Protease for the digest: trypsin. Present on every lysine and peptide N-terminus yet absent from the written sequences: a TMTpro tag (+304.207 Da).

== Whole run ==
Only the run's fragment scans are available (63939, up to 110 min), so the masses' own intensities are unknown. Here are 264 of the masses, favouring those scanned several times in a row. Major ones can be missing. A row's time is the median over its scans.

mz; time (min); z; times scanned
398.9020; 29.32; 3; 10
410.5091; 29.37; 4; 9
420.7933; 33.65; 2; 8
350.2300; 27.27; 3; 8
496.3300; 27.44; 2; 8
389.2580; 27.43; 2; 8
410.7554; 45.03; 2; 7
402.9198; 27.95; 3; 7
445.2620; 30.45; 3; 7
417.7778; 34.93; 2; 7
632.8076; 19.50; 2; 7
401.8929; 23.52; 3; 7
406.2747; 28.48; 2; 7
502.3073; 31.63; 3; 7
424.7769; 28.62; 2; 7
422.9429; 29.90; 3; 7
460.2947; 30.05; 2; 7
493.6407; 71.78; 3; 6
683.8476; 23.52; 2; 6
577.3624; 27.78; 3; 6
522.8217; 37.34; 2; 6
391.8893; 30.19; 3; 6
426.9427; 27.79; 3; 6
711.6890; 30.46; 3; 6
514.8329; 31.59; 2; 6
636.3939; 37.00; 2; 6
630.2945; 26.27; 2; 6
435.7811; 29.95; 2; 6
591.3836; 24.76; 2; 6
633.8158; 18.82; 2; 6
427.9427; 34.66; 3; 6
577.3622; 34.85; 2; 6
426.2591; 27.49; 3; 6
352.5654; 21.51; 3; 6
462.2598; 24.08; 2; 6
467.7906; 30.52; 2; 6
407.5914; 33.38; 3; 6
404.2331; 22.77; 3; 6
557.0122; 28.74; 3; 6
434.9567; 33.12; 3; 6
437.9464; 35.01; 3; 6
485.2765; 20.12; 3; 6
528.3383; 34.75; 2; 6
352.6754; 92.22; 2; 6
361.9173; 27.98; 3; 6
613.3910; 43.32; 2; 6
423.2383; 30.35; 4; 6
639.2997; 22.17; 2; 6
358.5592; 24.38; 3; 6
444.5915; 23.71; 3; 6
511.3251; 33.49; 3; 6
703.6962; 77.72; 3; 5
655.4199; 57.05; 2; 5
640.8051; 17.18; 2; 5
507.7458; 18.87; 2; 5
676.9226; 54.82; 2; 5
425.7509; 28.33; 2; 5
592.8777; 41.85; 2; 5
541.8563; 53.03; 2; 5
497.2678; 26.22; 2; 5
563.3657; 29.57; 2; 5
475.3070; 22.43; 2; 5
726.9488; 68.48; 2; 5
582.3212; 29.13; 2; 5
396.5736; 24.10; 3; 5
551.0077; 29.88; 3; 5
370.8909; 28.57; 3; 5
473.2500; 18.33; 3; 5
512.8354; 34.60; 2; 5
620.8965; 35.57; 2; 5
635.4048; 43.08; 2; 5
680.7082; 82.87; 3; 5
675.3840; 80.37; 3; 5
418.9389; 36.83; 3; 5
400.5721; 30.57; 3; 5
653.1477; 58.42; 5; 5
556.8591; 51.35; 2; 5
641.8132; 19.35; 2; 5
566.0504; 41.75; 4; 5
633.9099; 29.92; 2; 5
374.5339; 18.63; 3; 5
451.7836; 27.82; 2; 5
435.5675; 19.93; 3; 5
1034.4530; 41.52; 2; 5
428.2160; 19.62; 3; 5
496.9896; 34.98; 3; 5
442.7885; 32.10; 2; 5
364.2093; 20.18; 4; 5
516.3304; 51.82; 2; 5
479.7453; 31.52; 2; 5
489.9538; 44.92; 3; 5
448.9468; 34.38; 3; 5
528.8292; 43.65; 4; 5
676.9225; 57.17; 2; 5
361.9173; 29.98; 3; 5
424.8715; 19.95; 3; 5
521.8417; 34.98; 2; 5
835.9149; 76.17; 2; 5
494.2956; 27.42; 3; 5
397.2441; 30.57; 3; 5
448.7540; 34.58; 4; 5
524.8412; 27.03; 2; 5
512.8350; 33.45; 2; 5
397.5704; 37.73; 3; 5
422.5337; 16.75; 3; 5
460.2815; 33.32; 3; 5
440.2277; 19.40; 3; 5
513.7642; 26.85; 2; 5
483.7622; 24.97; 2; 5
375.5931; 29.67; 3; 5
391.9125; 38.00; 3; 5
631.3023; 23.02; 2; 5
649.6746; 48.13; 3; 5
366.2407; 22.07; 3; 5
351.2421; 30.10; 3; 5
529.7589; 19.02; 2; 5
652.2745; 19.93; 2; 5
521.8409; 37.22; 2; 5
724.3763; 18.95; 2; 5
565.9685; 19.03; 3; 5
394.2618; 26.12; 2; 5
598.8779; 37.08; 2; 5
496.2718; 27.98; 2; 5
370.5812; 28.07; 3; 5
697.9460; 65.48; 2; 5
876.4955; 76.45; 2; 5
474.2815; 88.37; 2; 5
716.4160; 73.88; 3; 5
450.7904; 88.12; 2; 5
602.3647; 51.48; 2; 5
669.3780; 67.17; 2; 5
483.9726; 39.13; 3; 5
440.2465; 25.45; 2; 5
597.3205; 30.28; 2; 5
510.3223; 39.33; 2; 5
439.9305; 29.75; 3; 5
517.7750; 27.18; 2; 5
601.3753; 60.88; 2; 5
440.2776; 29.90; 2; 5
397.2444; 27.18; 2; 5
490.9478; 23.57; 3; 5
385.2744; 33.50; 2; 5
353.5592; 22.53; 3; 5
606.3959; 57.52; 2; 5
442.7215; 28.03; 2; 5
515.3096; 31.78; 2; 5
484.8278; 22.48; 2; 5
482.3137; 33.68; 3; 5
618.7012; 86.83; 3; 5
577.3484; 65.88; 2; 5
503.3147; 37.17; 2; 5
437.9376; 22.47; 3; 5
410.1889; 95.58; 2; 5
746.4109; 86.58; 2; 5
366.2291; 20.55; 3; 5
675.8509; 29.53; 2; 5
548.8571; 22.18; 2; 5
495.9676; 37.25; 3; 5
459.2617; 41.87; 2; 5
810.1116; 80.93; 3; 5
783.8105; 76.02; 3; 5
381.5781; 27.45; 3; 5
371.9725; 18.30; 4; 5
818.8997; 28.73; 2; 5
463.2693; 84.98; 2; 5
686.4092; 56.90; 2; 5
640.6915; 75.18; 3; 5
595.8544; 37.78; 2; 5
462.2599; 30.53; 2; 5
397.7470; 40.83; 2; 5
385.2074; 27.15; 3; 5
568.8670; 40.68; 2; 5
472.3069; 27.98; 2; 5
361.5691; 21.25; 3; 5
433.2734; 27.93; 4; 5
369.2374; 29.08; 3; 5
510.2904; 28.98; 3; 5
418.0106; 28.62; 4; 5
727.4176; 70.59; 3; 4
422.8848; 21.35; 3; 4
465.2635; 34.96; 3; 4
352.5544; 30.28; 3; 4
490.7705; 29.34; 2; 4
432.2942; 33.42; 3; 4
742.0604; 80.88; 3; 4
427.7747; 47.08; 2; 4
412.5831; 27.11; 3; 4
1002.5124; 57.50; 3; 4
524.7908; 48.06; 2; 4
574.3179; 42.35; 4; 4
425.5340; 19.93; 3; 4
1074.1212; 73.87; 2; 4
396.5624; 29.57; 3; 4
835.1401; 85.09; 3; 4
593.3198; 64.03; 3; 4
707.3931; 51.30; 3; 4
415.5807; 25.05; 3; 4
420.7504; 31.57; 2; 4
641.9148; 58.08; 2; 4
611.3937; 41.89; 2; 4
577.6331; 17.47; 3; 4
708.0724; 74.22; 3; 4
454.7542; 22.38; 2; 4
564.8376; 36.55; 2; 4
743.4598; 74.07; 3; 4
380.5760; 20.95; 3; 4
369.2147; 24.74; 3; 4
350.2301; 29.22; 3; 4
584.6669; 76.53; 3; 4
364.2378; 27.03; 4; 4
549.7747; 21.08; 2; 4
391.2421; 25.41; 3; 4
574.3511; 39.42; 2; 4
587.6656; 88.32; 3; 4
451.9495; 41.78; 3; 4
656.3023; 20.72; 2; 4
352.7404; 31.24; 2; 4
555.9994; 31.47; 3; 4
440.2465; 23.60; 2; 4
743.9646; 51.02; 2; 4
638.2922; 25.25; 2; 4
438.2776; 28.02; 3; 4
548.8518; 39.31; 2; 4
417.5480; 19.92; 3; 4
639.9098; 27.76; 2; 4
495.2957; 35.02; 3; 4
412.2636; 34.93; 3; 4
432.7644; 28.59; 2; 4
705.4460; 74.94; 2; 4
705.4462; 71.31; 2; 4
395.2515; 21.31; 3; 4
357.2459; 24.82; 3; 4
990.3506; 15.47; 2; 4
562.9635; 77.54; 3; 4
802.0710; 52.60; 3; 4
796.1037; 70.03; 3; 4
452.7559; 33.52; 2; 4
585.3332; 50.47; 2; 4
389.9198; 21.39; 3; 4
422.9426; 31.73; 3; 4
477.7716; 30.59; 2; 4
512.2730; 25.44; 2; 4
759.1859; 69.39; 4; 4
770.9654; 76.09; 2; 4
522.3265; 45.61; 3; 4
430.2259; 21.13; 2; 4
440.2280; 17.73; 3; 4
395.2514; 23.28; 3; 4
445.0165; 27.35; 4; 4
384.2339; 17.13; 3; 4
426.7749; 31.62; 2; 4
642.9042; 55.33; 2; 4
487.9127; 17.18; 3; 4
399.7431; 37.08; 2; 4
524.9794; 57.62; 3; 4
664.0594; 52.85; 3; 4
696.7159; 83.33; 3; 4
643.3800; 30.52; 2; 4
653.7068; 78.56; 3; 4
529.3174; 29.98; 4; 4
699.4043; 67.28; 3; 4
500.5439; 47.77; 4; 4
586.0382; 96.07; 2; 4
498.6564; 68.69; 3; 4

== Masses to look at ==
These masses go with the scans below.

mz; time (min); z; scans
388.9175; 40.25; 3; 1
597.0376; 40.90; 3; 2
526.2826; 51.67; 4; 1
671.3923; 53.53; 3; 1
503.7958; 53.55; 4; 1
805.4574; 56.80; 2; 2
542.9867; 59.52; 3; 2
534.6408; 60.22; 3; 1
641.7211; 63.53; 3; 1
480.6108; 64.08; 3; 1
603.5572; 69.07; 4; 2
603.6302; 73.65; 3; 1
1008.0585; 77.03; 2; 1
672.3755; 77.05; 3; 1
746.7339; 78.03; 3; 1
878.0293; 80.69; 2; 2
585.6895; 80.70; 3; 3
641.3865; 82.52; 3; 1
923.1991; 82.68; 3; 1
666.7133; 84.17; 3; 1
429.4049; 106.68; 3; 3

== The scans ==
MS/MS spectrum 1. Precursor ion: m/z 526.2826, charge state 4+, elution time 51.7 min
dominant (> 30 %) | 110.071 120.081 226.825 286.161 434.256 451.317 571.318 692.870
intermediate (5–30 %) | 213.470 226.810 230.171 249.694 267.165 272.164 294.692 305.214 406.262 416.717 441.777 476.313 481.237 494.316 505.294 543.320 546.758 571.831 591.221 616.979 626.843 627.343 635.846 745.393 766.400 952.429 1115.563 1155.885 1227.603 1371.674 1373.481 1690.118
Assignment: EHFNEMQAGFRK (confidence 0.99)
Peak annotations: 434.256 b(1); 571.318 b(2); 286.161 b(2)^2; 692.870 y(9)^2; 120.081 Imm-F; 110.071 Imm-H; 451.317 y(1); 416.717 b(4)^2; 543.320 a(2); 481.237 b(5)^2; 305.214 intact tag; 766.400 y(10)^2; 441.777 y(5)^2; 635.846 y(8)^2; 406.262 y(4)^2; 546.758 b(6)^2; 627.343 y(8)-H2O^2+i; 626.843 y(8)-H2O^2

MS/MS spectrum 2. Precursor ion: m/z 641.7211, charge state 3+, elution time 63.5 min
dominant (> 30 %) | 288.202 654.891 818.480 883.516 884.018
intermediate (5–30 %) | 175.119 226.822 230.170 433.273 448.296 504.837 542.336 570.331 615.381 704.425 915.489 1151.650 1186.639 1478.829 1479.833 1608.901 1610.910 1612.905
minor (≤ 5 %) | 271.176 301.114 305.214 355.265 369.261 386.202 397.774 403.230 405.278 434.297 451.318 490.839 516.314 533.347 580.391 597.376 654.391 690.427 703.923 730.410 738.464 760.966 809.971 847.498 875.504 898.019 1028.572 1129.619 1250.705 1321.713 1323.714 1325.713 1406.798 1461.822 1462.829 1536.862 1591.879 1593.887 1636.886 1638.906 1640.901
Assignment: KGTLGQDVIDIR (confidence 0.99)
Peak annotations: 288.202 y(2); 818.480 b(10)^2; 654.891 b(7)^2; 615.381 y(5); 175.119 y(1); 704.425 b(8)^2; 1186.639 y(11); 504.837 b(4)^2; 915.489 y(8); 448.296 b(3)^2; 809.971 b(10)-NH3^2; 760.966 b(9)^2; 271.176 y(2)-NH3; 597.376 b(6)^2; 369.261 b(1)^2; 533.347 b(5)^2; 1028.572 y(9); 305.214 intact tag; 403.230 y(3); 730.410 y(6); 386.202 y(3)-NH3; 1129.619 y(10); 397.774 b(2)^2; 516.314 y(4); 301.114 internal GQD

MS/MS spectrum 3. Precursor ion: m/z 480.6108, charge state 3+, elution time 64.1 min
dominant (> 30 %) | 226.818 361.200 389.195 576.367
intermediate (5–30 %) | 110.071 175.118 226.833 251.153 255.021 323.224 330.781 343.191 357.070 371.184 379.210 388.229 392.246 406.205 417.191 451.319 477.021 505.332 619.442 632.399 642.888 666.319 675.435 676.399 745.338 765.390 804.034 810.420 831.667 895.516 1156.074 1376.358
Assignment: SLAVVYDVNR (confidence 0.99)
Peak annotations: 576.367 b(3); 666.319 y(5); 765.390 y(6); 388.229 y(3); 675.435 b(4); 505.332 b(2); 175.118 y(1); 392.246 b(1)

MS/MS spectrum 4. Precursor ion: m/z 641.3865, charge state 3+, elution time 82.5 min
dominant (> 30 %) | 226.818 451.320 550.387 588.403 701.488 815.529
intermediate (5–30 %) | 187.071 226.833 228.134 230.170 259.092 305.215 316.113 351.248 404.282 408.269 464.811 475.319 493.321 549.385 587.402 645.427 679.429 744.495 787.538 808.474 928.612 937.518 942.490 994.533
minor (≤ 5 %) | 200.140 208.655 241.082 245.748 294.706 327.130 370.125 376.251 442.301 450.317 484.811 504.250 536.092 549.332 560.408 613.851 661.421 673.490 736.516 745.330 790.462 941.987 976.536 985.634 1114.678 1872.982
Assignment: VALLNIGEEEVK (confidence 0.99)
Peak annotations: 451.320 y(1); 815.529 b(5); 588.403 b(3); 701.488 b(4); 550.387 y(2); 475.319 b(2); 679.429 y(3); 994.533 y(6); 808.474 y(4); 404.282 b(1); 928.612 b(6); 228.134 internal LN; 259.092 internal EE; 305.215 intact tag; 316.113 internal GEE; 187.071 internal GE; 787.538 a(5); 937.518 y(5); 790.462 y(4)-H2O; 560.408 a(3); 1114.678 b(8); 241.082 internal EE-H2O; 661.421 y(3)-H2O; 985.634 b(7); 673.490 a(4); 200.140 internal LN-CO

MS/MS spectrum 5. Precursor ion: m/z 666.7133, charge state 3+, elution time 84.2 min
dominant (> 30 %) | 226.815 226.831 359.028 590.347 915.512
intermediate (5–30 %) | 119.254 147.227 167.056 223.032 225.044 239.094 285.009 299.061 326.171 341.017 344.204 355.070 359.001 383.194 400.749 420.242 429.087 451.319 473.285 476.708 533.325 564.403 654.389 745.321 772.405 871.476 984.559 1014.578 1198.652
Assignment: DIGPIDVLVNNAGIQR (confidence 0.99)
Peak annotations: 590.347 b(3); 915.512 b(6); 871.476 y(8); 772.405 y(7); 326.171 internal PID; 533.325 b(2); 984.559 y(9); 420.242 b(1); 1198.652 y(11); 473.285 y(4); 1014.578 b(7); 383.194 internal GPID

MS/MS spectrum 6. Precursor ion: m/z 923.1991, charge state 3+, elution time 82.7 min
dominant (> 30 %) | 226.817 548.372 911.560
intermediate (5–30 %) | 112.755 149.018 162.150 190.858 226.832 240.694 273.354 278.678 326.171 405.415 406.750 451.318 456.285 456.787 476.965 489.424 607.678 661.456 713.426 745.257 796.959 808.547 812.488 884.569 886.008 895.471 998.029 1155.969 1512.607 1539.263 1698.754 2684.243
Assignment: HTGLVVPLDAANVDTDAIIPK (confidence 0.90)
Peak annotations: 548.372 y(2); 911.560 b(6); 661.456 y(3); 406.750 b(5)^2; 812.488 b(5); 713.426 b(4); 451.318 y(1); 456.285 b(6)^2; 326.171 internal PLD

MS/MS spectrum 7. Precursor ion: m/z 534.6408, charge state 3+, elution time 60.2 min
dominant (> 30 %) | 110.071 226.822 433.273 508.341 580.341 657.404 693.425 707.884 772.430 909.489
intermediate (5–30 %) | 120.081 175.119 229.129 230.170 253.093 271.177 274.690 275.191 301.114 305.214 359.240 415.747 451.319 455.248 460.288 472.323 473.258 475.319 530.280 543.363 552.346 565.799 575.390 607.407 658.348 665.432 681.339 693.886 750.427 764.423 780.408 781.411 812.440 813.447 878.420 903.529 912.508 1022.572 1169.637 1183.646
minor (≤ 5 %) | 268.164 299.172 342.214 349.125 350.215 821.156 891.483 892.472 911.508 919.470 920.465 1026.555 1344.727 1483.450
Assignment: QFIHDNALLAR (confidence 0.99)
Peak annotations: 580.341 b(2); 772.430 y(7); 433.273 b(1); 110.071 Imm-H; 909.489 y(8); 657.404 y(6); 693.425 b(3); 455.248 y(8)^2; 175.119 y(1); 120.081 Imm-F; 552.346 a(2); 565.799 b(7)^2; 253.093 internal HD; 530.280 b(6)^2; 543.363 y(5); 1169.637 y(10); 665.432 a(3); 473.258 b(5)^2; 1022.572 y(9); 305.214 intact tag; 301.114 internal DNA; 472.323 y(4); 415.747 b(4)^2; 359.240 y(3); 229.129 y(2)-NH3; 342.214 y(3)-NH3; 891.483 y(8)-H2O; 299.172 internal NAL

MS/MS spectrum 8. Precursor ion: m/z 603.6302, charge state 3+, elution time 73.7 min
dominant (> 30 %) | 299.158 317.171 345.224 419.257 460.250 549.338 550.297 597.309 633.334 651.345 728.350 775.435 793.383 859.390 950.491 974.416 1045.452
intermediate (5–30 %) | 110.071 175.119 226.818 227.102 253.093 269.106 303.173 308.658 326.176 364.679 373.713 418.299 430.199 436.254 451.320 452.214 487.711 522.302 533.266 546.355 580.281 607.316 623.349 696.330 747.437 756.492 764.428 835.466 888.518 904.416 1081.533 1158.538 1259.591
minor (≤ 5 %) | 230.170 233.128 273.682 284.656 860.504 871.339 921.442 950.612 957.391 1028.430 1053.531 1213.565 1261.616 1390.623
Assignment: NMTLADMMHDGLR (confidence 0.99)
Peak annotations: 345.224 y(3); 651.345 b(3); 550.297 b(2); 419.257 b(1); 597.309 y(5); 950.491 b(6); 633.334 b(3)-H2O; 1045.452 y(9); 859.390 y(7); 728.350 y(6); 974.416 y(8); 460.250 y(4); 299.158 y(5)^2; 175.119 y(1); 764.428 b(4); 110.071 Imm-H; 522.302 a(2); 1158.538 y(10); 1081.533 b(7); 835.466 b(5); 364.679 y(6)^2; 533.266 b(2)-NH3; 253.093 internal HD; 580.281 y(5)-NH3; 623.349 a(3); 487.711 y(8)^2; 430.199 y(7)^2; 1259.591 y(11); 269.106 internal MH; 1390.623 y(12); 957.391 y(8)-NH3; 1028.430 y(9)-NH3; 1053.531 a(7)

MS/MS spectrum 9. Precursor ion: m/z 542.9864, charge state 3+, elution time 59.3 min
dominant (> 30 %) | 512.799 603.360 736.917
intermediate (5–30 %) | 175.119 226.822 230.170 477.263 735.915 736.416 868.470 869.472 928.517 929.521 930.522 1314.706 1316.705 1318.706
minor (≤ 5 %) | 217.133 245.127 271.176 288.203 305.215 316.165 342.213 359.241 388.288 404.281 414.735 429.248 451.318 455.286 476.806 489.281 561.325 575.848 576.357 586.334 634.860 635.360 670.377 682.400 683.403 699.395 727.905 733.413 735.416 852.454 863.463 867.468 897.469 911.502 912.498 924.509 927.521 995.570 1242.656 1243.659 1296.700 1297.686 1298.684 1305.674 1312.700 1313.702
Assignment: GDKDPFALR (confidence 0.99)
Peak annotations: 603.360 y(5); 512.799 b(4)^2; 175.119 y(1); 477.263 b(2); 316.165 internal PFA; 586.334 y(5)-NH3; 635.360 b(6)^2+i; 670.377 b(7)^2; 634.860 b(6)^2; 561.325 b(5)^2; 455.286 b(3)^2; 245.127 internal PF; 575.848 y(7)^2; 342.213 y(3)-NH3; 217.133 internal PF-CO; 271.176 y(2)-NH3; 305.215 intact tag; 288.203 y(2); 429.248 internal PFAL; 359.241 y(3); 489.281 y(4)-NH3

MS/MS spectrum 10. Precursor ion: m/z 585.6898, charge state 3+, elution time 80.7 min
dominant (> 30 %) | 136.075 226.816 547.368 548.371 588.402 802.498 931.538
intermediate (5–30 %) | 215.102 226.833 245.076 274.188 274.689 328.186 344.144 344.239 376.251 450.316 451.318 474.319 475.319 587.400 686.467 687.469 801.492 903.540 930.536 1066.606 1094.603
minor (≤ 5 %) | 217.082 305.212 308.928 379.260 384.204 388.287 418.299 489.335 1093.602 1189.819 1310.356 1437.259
Assignment: AVLVDEYLPK (confidence 0.99)
Peak annotations: 548.371 y(2); 588.402 b(3); 931.538 b(6); 136.075 Imm-Y; 802.498 b(5); 274.689 y(2)^2; 475.319 b(2); 687.469 b(4); 451.318 y(1); 245.076 internal DE; 376.251 b(1); 1094.603 b(7); 215.102 internal VD; 328.186 internal LVD; 344.144 internal VDE; 1066.606 a(7); 903.540 a(6); 305.212 intact tag; 217.082 internal DE-CO

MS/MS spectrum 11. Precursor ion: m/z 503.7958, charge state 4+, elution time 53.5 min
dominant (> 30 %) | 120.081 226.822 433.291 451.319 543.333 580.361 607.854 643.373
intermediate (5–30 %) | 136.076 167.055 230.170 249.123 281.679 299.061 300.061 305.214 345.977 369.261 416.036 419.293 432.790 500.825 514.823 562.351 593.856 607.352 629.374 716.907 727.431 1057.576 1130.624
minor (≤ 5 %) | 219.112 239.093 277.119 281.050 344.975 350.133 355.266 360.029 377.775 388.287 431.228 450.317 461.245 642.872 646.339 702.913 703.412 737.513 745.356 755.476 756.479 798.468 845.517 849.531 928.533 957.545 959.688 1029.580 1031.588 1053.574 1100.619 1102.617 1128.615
Assignment: KQYGEAFEK (confidence 0.99)
Peak annotations: 607.854 b(5)^2; 451.319 y(1); 580.361 y(2); 643.373 b(6)^2; 120.081 Imm-F; 433.291 b(2)^2; 543.333 b(4)^2; 514.823 b(3)^2; 369.261 b(1)^2; 562.351 y(2)-H2O; 281.679 y(2)-H2O^2; 727.431 y(3); 136.076 Imm-Y; 305.214 intact tag; 716.907 b(7)^2; 249.123 internal FE-CO; 798.468 y(4); 737.513 b(1); 350.133 internal YGE; 277.119 internal FE; 219.112 internal AF

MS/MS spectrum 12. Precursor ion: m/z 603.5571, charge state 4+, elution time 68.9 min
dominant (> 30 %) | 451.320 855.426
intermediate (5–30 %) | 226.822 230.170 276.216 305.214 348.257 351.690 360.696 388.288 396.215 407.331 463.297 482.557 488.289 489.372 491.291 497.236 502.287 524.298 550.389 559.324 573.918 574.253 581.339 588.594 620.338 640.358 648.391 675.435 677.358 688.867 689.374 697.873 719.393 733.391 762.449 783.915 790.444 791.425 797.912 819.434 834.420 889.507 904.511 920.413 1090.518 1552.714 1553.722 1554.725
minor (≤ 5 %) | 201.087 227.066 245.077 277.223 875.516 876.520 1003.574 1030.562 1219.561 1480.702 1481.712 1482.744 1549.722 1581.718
Assignment: no confident match

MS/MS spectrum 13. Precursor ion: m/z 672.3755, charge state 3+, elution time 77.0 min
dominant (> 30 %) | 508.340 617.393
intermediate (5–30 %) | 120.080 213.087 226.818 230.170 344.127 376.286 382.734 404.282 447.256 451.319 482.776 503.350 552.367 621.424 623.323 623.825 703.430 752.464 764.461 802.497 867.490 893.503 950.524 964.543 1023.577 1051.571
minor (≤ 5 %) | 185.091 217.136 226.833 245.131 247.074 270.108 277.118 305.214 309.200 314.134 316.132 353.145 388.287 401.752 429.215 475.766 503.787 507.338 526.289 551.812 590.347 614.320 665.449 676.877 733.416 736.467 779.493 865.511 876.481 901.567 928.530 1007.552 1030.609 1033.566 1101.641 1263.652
Assignment: VVNFEGTPDMIGK (confidence 0.99)
Peak annotations: 508.340 y(2); 617.393 b(3); 213.087 internal PD; 621.424 y(3); 404.282 b(1); 764.461 b(4); 344.127 internal PDM; 503.350 b(2); 893.503 b(5); 451.319 y(1); 950.524 b(6); 964.543 y(6); 1051.571 b(7); 120.080 Imm-F; 752.464 y(4); 867.490 y(5); 376.286 a(1); 482.776 y(6)^2; 1023.577 a(7); 736.467 a(4); 305.214 intact tag; 277.118 internal FE; 1033.566 b(7)-H2O; 185.091 internal PD-CO; 217.136 internal MI-CO; 1263.652 b(9); 314.134 internal TPD; 865.511 a(5); 247.074 internal DM; 876.481 b(5)-NH3; 245.131 internal MI
Looks chimeric with: LGDIVVEAHNITK, charge 3, m/z 673.07; its peaks: 552.367 y(2); 590.347 b(3); 665.449 y(3); 703.430 b(4); 779.493 y(4); 802.497 b(5); 901.567 b(6); 1030.609 b(7); 1101.641 b(8)

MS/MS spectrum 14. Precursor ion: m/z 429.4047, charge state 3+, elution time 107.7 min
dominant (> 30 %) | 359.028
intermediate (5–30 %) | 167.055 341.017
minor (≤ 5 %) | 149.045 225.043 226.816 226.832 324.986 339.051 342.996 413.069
Assignment: no confident match

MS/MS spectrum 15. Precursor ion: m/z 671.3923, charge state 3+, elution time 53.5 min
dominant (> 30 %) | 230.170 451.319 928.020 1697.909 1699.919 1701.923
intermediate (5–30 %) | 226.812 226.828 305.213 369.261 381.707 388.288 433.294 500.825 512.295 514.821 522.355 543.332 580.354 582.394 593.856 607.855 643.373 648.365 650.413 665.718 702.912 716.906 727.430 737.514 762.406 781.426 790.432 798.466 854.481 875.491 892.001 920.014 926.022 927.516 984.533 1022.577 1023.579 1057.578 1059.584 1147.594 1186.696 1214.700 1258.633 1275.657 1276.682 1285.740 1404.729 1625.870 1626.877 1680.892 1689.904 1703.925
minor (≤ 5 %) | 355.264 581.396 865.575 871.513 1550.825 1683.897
Same neutral mass as scan 11, in a different charge state and at about the same time. The peaks in common include scan 11's b(3)^2, b(4)^2, b(5)^2, b(6)^2, b(7)^2, y(1), y(3) and y(4).
Assignment: KQYGEAFEK (confidence 0.99)
Peak annotations: 451.319 y(1); 607.855 b(5)^2; 727.430 y(3); 643.373 b(6)^2; 927.516 y(5); 798.466 y(4); 984.533 y(6); 1275.657 y(8); 433.294 b(2)^2; 781.426 b(8)^2; 514.821 b(3)^2; 369.261 b(1)^2; 1147.594 y(7); 305.213 intact tag; 543.332 b(4)^2; 1214.700 b(5); 716.906 b(7)^2; 665.718 prec-NH3^3; 1258.633 y(8)-NH3; 737.514 b(1); 1285.740 b(6); 865.575 b(2)
Looks chimeric with: GASQNIIPSSTGAAK, charge 3, m/z 670.72; its peaks: 522.355 y(2); 648.365 b(4); 650.413 y(4); 762.406 b(5); 875.491 b(6); 1022.577 y(8)

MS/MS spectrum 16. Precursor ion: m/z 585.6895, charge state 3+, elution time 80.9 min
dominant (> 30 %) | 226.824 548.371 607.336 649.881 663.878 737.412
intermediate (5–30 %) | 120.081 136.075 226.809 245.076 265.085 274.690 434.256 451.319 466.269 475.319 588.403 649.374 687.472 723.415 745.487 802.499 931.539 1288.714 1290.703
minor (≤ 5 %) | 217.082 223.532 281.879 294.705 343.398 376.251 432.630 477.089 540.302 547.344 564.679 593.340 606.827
The same precursor as scan 10 and at about the same time. The peaks in common include that scan's b(2), b(3), b(4), b(5), b(6), y(1), y(2) and y(2)^2.
Assignment: AVLVDEYLPK (confidence 0.99)
Peak annotations: 548.371 y(2); 588.403 b(3); 931.539 b(6); 136.075 Imm-Y; 802.499 b(5); 451.319 y(1); 475.319 b(2); 687.472 b(4); 274.690 y(2)^2; 376.251 b(1)

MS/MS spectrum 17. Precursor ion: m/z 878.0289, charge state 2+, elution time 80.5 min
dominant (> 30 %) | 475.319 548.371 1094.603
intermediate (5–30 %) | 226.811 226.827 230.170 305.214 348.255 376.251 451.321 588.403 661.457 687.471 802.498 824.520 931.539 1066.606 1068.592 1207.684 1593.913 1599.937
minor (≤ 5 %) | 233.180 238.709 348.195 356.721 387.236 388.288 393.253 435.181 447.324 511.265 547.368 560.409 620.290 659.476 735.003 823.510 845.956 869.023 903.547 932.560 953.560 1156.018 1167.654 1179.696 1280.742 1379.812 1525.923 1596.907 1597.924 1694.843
The same neutral mass as scan 16, at another charge and at about the same time. The peaks in common include scan 16's b(1), b(2), b(3), b(4), b(5), b(6), y(1) and y(2).
Assignment: AVLVDEYLPK (confidence 0.99)
Peak annotations: 548.371 y(2); 1094.603 b(7); 475.319 b(2); 931.539 b(6); 376.251 b(1); 588.403 b(3); 1207.684 b(8); 802.498 b(5); 687.471 b(4); 661.457 y(3); 1068.592 y(6); 1066.606 a(7); 305.214 intact tag; 451.321 y(1); 824.520 y(4); 348.255 a(1); 1167.654 y(7); 953.560 y(5); 447.324 a(2); 869.023 prec-H2O^2; 1280.742 y(8); 1179.696 a(8); 903.547 a(6); 659.476 a(4); 560.409 a(3); 1379.812 y(9)

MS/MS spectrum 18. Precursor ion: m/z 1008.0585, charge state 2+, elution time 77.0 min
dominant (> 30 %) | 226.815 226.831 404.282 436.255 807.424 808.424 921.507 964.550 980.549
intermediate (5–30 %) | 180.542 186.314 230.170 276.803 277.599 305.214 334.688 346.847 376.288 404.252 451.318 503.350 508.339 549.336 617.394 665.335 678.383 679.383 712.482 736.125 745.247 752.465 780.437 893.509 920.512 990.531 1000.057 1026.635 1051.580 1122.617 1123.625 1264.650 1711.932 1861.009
The same neutral mass as scan 13, at another charge and at about the same time. Shared peaks include scan 13's b(2), b(3), b(5), b(7), y(1), y(2), y(4) and y(6).
Assignment: VVNFEGTPDMIGK (confidence 0.99)
Peak annotations: 404.282 b(1); 964.550 y(6); 508.339 y(2); 893.509 b(5); 617.394 b(3); 503.350 b(2); 752.465 y(4); 305.214 intact tag; 376.288 a(1); 1123.625 y(8)+i; 1122.617 y(8); 1051.580 b(7); 451.318 y(1)

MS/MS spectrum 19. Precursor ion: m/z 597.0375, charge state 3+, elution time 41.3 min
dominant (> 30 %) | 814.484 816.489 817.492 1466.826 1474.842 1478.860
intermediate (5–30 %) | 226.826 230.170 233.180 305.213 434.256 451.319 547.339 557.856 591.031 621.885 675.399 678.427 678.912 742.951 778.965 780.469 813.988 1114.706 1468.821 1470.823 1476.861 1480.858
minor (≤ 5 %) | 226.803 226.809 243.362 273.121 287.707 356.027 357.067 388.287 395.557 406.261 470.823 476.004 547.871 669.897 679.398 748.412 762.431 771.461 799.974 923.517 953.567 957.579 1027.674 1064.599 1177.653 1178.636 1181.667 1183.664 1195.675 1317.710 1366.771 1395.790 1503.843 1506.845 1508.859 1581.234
Assignment: ELQSSGKK (confidence 0.90)
Peak annotations: 434.256 b(1); 451.319 y(1); 678.427 y(7)^2; 675.399 b(3); 305.213 intact tag; 547.339 b(2); 621.885 y(6)^2; 1114.706 y(5); 557.856 y(5)^2; 591.031 prec-H2O^3; 669.897 b(7)^2; 762.431 b(4); 470.823 y(3)^2; 406.261 a(1); 1027.674 y(4)

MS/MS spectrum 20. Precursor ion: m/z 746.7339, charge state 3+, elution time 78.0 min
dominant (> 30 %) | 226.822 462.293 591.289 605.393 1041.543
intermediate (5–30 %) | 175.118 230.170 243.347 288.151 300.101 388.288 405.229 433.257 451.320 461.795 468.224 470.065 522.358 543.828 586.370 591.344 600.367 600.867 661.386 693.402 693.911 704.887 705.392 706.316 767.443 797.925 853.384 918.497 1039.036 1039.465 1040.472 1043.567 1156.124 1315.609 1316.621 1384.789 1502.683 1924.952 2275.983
Assignment: KADYIWFN(deam)GEMVR (confidence 0.99)
Peak annotations: 591.289 y(5); 462.293 b(3)^2; 706.316 y(6); 543.828 b(4)^2; 853.384 y(7); 600.867 b(5)^2+i; 1316.621 y(10)+i; 600.367 b(5)^2; 175.118 y(1); 1040.472 y(8)+i; 1315.609 y(10); 1039.465 y(8); 405.229 y(3); 693.402 b(6)^2

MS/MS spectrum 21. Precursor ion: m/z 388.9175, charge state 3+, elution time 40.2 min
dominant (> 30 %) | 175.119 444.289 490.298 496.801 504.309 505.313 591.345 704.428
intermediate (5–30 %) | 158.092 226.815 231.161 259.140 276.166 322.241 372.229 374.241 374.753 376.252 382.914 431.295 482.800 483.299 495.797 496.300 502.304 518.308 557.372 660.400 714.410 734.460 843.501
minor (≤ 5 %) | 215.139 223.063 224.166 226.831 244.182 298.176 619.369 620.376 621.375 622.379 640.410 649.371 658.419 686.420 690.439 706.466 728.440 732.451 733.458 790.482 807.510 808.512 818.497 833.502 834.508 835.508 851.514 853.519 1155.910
Assignment: RLTTLTR (confidence 0.98)
Peak annotations: 704.428 y(6); 591.345 y(5); 175.119 y(1); 490.298 y(4); 259.140 y(2)-NH3; 231.161 b(1)^2; 158.092 y(1)-NH3; 557.372 b(2)-NH3; 276.166 y(2); 382.914 prec-H2O^3; 686.420 y(6)-H2O; 658.419 b(3)-NH3

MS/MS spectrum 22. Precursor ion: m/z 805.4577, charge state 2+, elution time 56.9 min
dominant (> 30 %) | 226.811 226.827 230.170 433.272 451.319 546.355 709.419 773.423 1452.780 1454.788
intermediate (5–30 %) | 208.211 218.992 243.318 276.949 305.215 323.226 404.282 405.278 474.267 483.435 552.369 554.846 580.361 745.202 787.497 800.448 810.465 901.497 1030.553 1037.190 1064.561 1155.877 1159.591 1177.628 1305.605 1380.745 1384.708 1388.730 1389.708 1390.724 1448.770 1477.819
Assignment: QLYTGYEK (confidence 0.99)
Peak annotations: 433.272 b(1); 451.319 y(1); 546.355 b(2); 709.419 b(3); 305.215 intact tag; 1064.561 y(6); 1030.553 b(6); 810.465 b(4); 901.497 y(5); 1177.628 y(7); 800.448 y(4); 580.361 y(2); 1159.591 b(7); 405.278 a(1)

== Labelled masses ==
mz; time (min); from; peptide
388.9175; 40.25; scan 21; RLTTLTR
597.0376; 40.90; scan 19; ELQSSGKK
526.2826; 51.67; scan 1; EHFNEMQAGFRK
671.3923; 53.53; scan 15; KQYGEAFEK
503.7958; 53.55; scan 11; KQYGEAFEK
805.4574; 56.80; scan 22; QLYTGYEK
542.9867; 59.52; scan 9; GDKDPFALR
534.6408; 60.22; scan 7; QFIHDNALLAR
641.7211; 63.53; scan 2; KGTLGQDVIDIR
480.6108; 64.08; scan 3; SLAVVYDVNR
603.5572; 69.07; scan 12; unlabelled
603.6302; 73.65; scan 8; NMTLADMMHDGLR
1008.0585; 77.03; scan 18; VVNFEGTPDMIGK
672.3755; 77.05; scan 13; VVNFEGTPDMIGK
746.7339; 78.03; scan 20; KADYIWFN(deam)GEMVR
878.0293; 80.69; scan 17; AVLVDEYLPK
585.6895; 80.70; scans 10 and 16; AVLVDEYLPK
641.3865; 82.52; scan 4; VALLNIGEEEVK
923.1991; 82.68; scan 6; HTGLVVPLDAANVDTDAIIPK
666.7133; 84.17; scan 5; DIGPIDVLVNNAGIQR
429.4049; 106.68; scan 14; unlabelled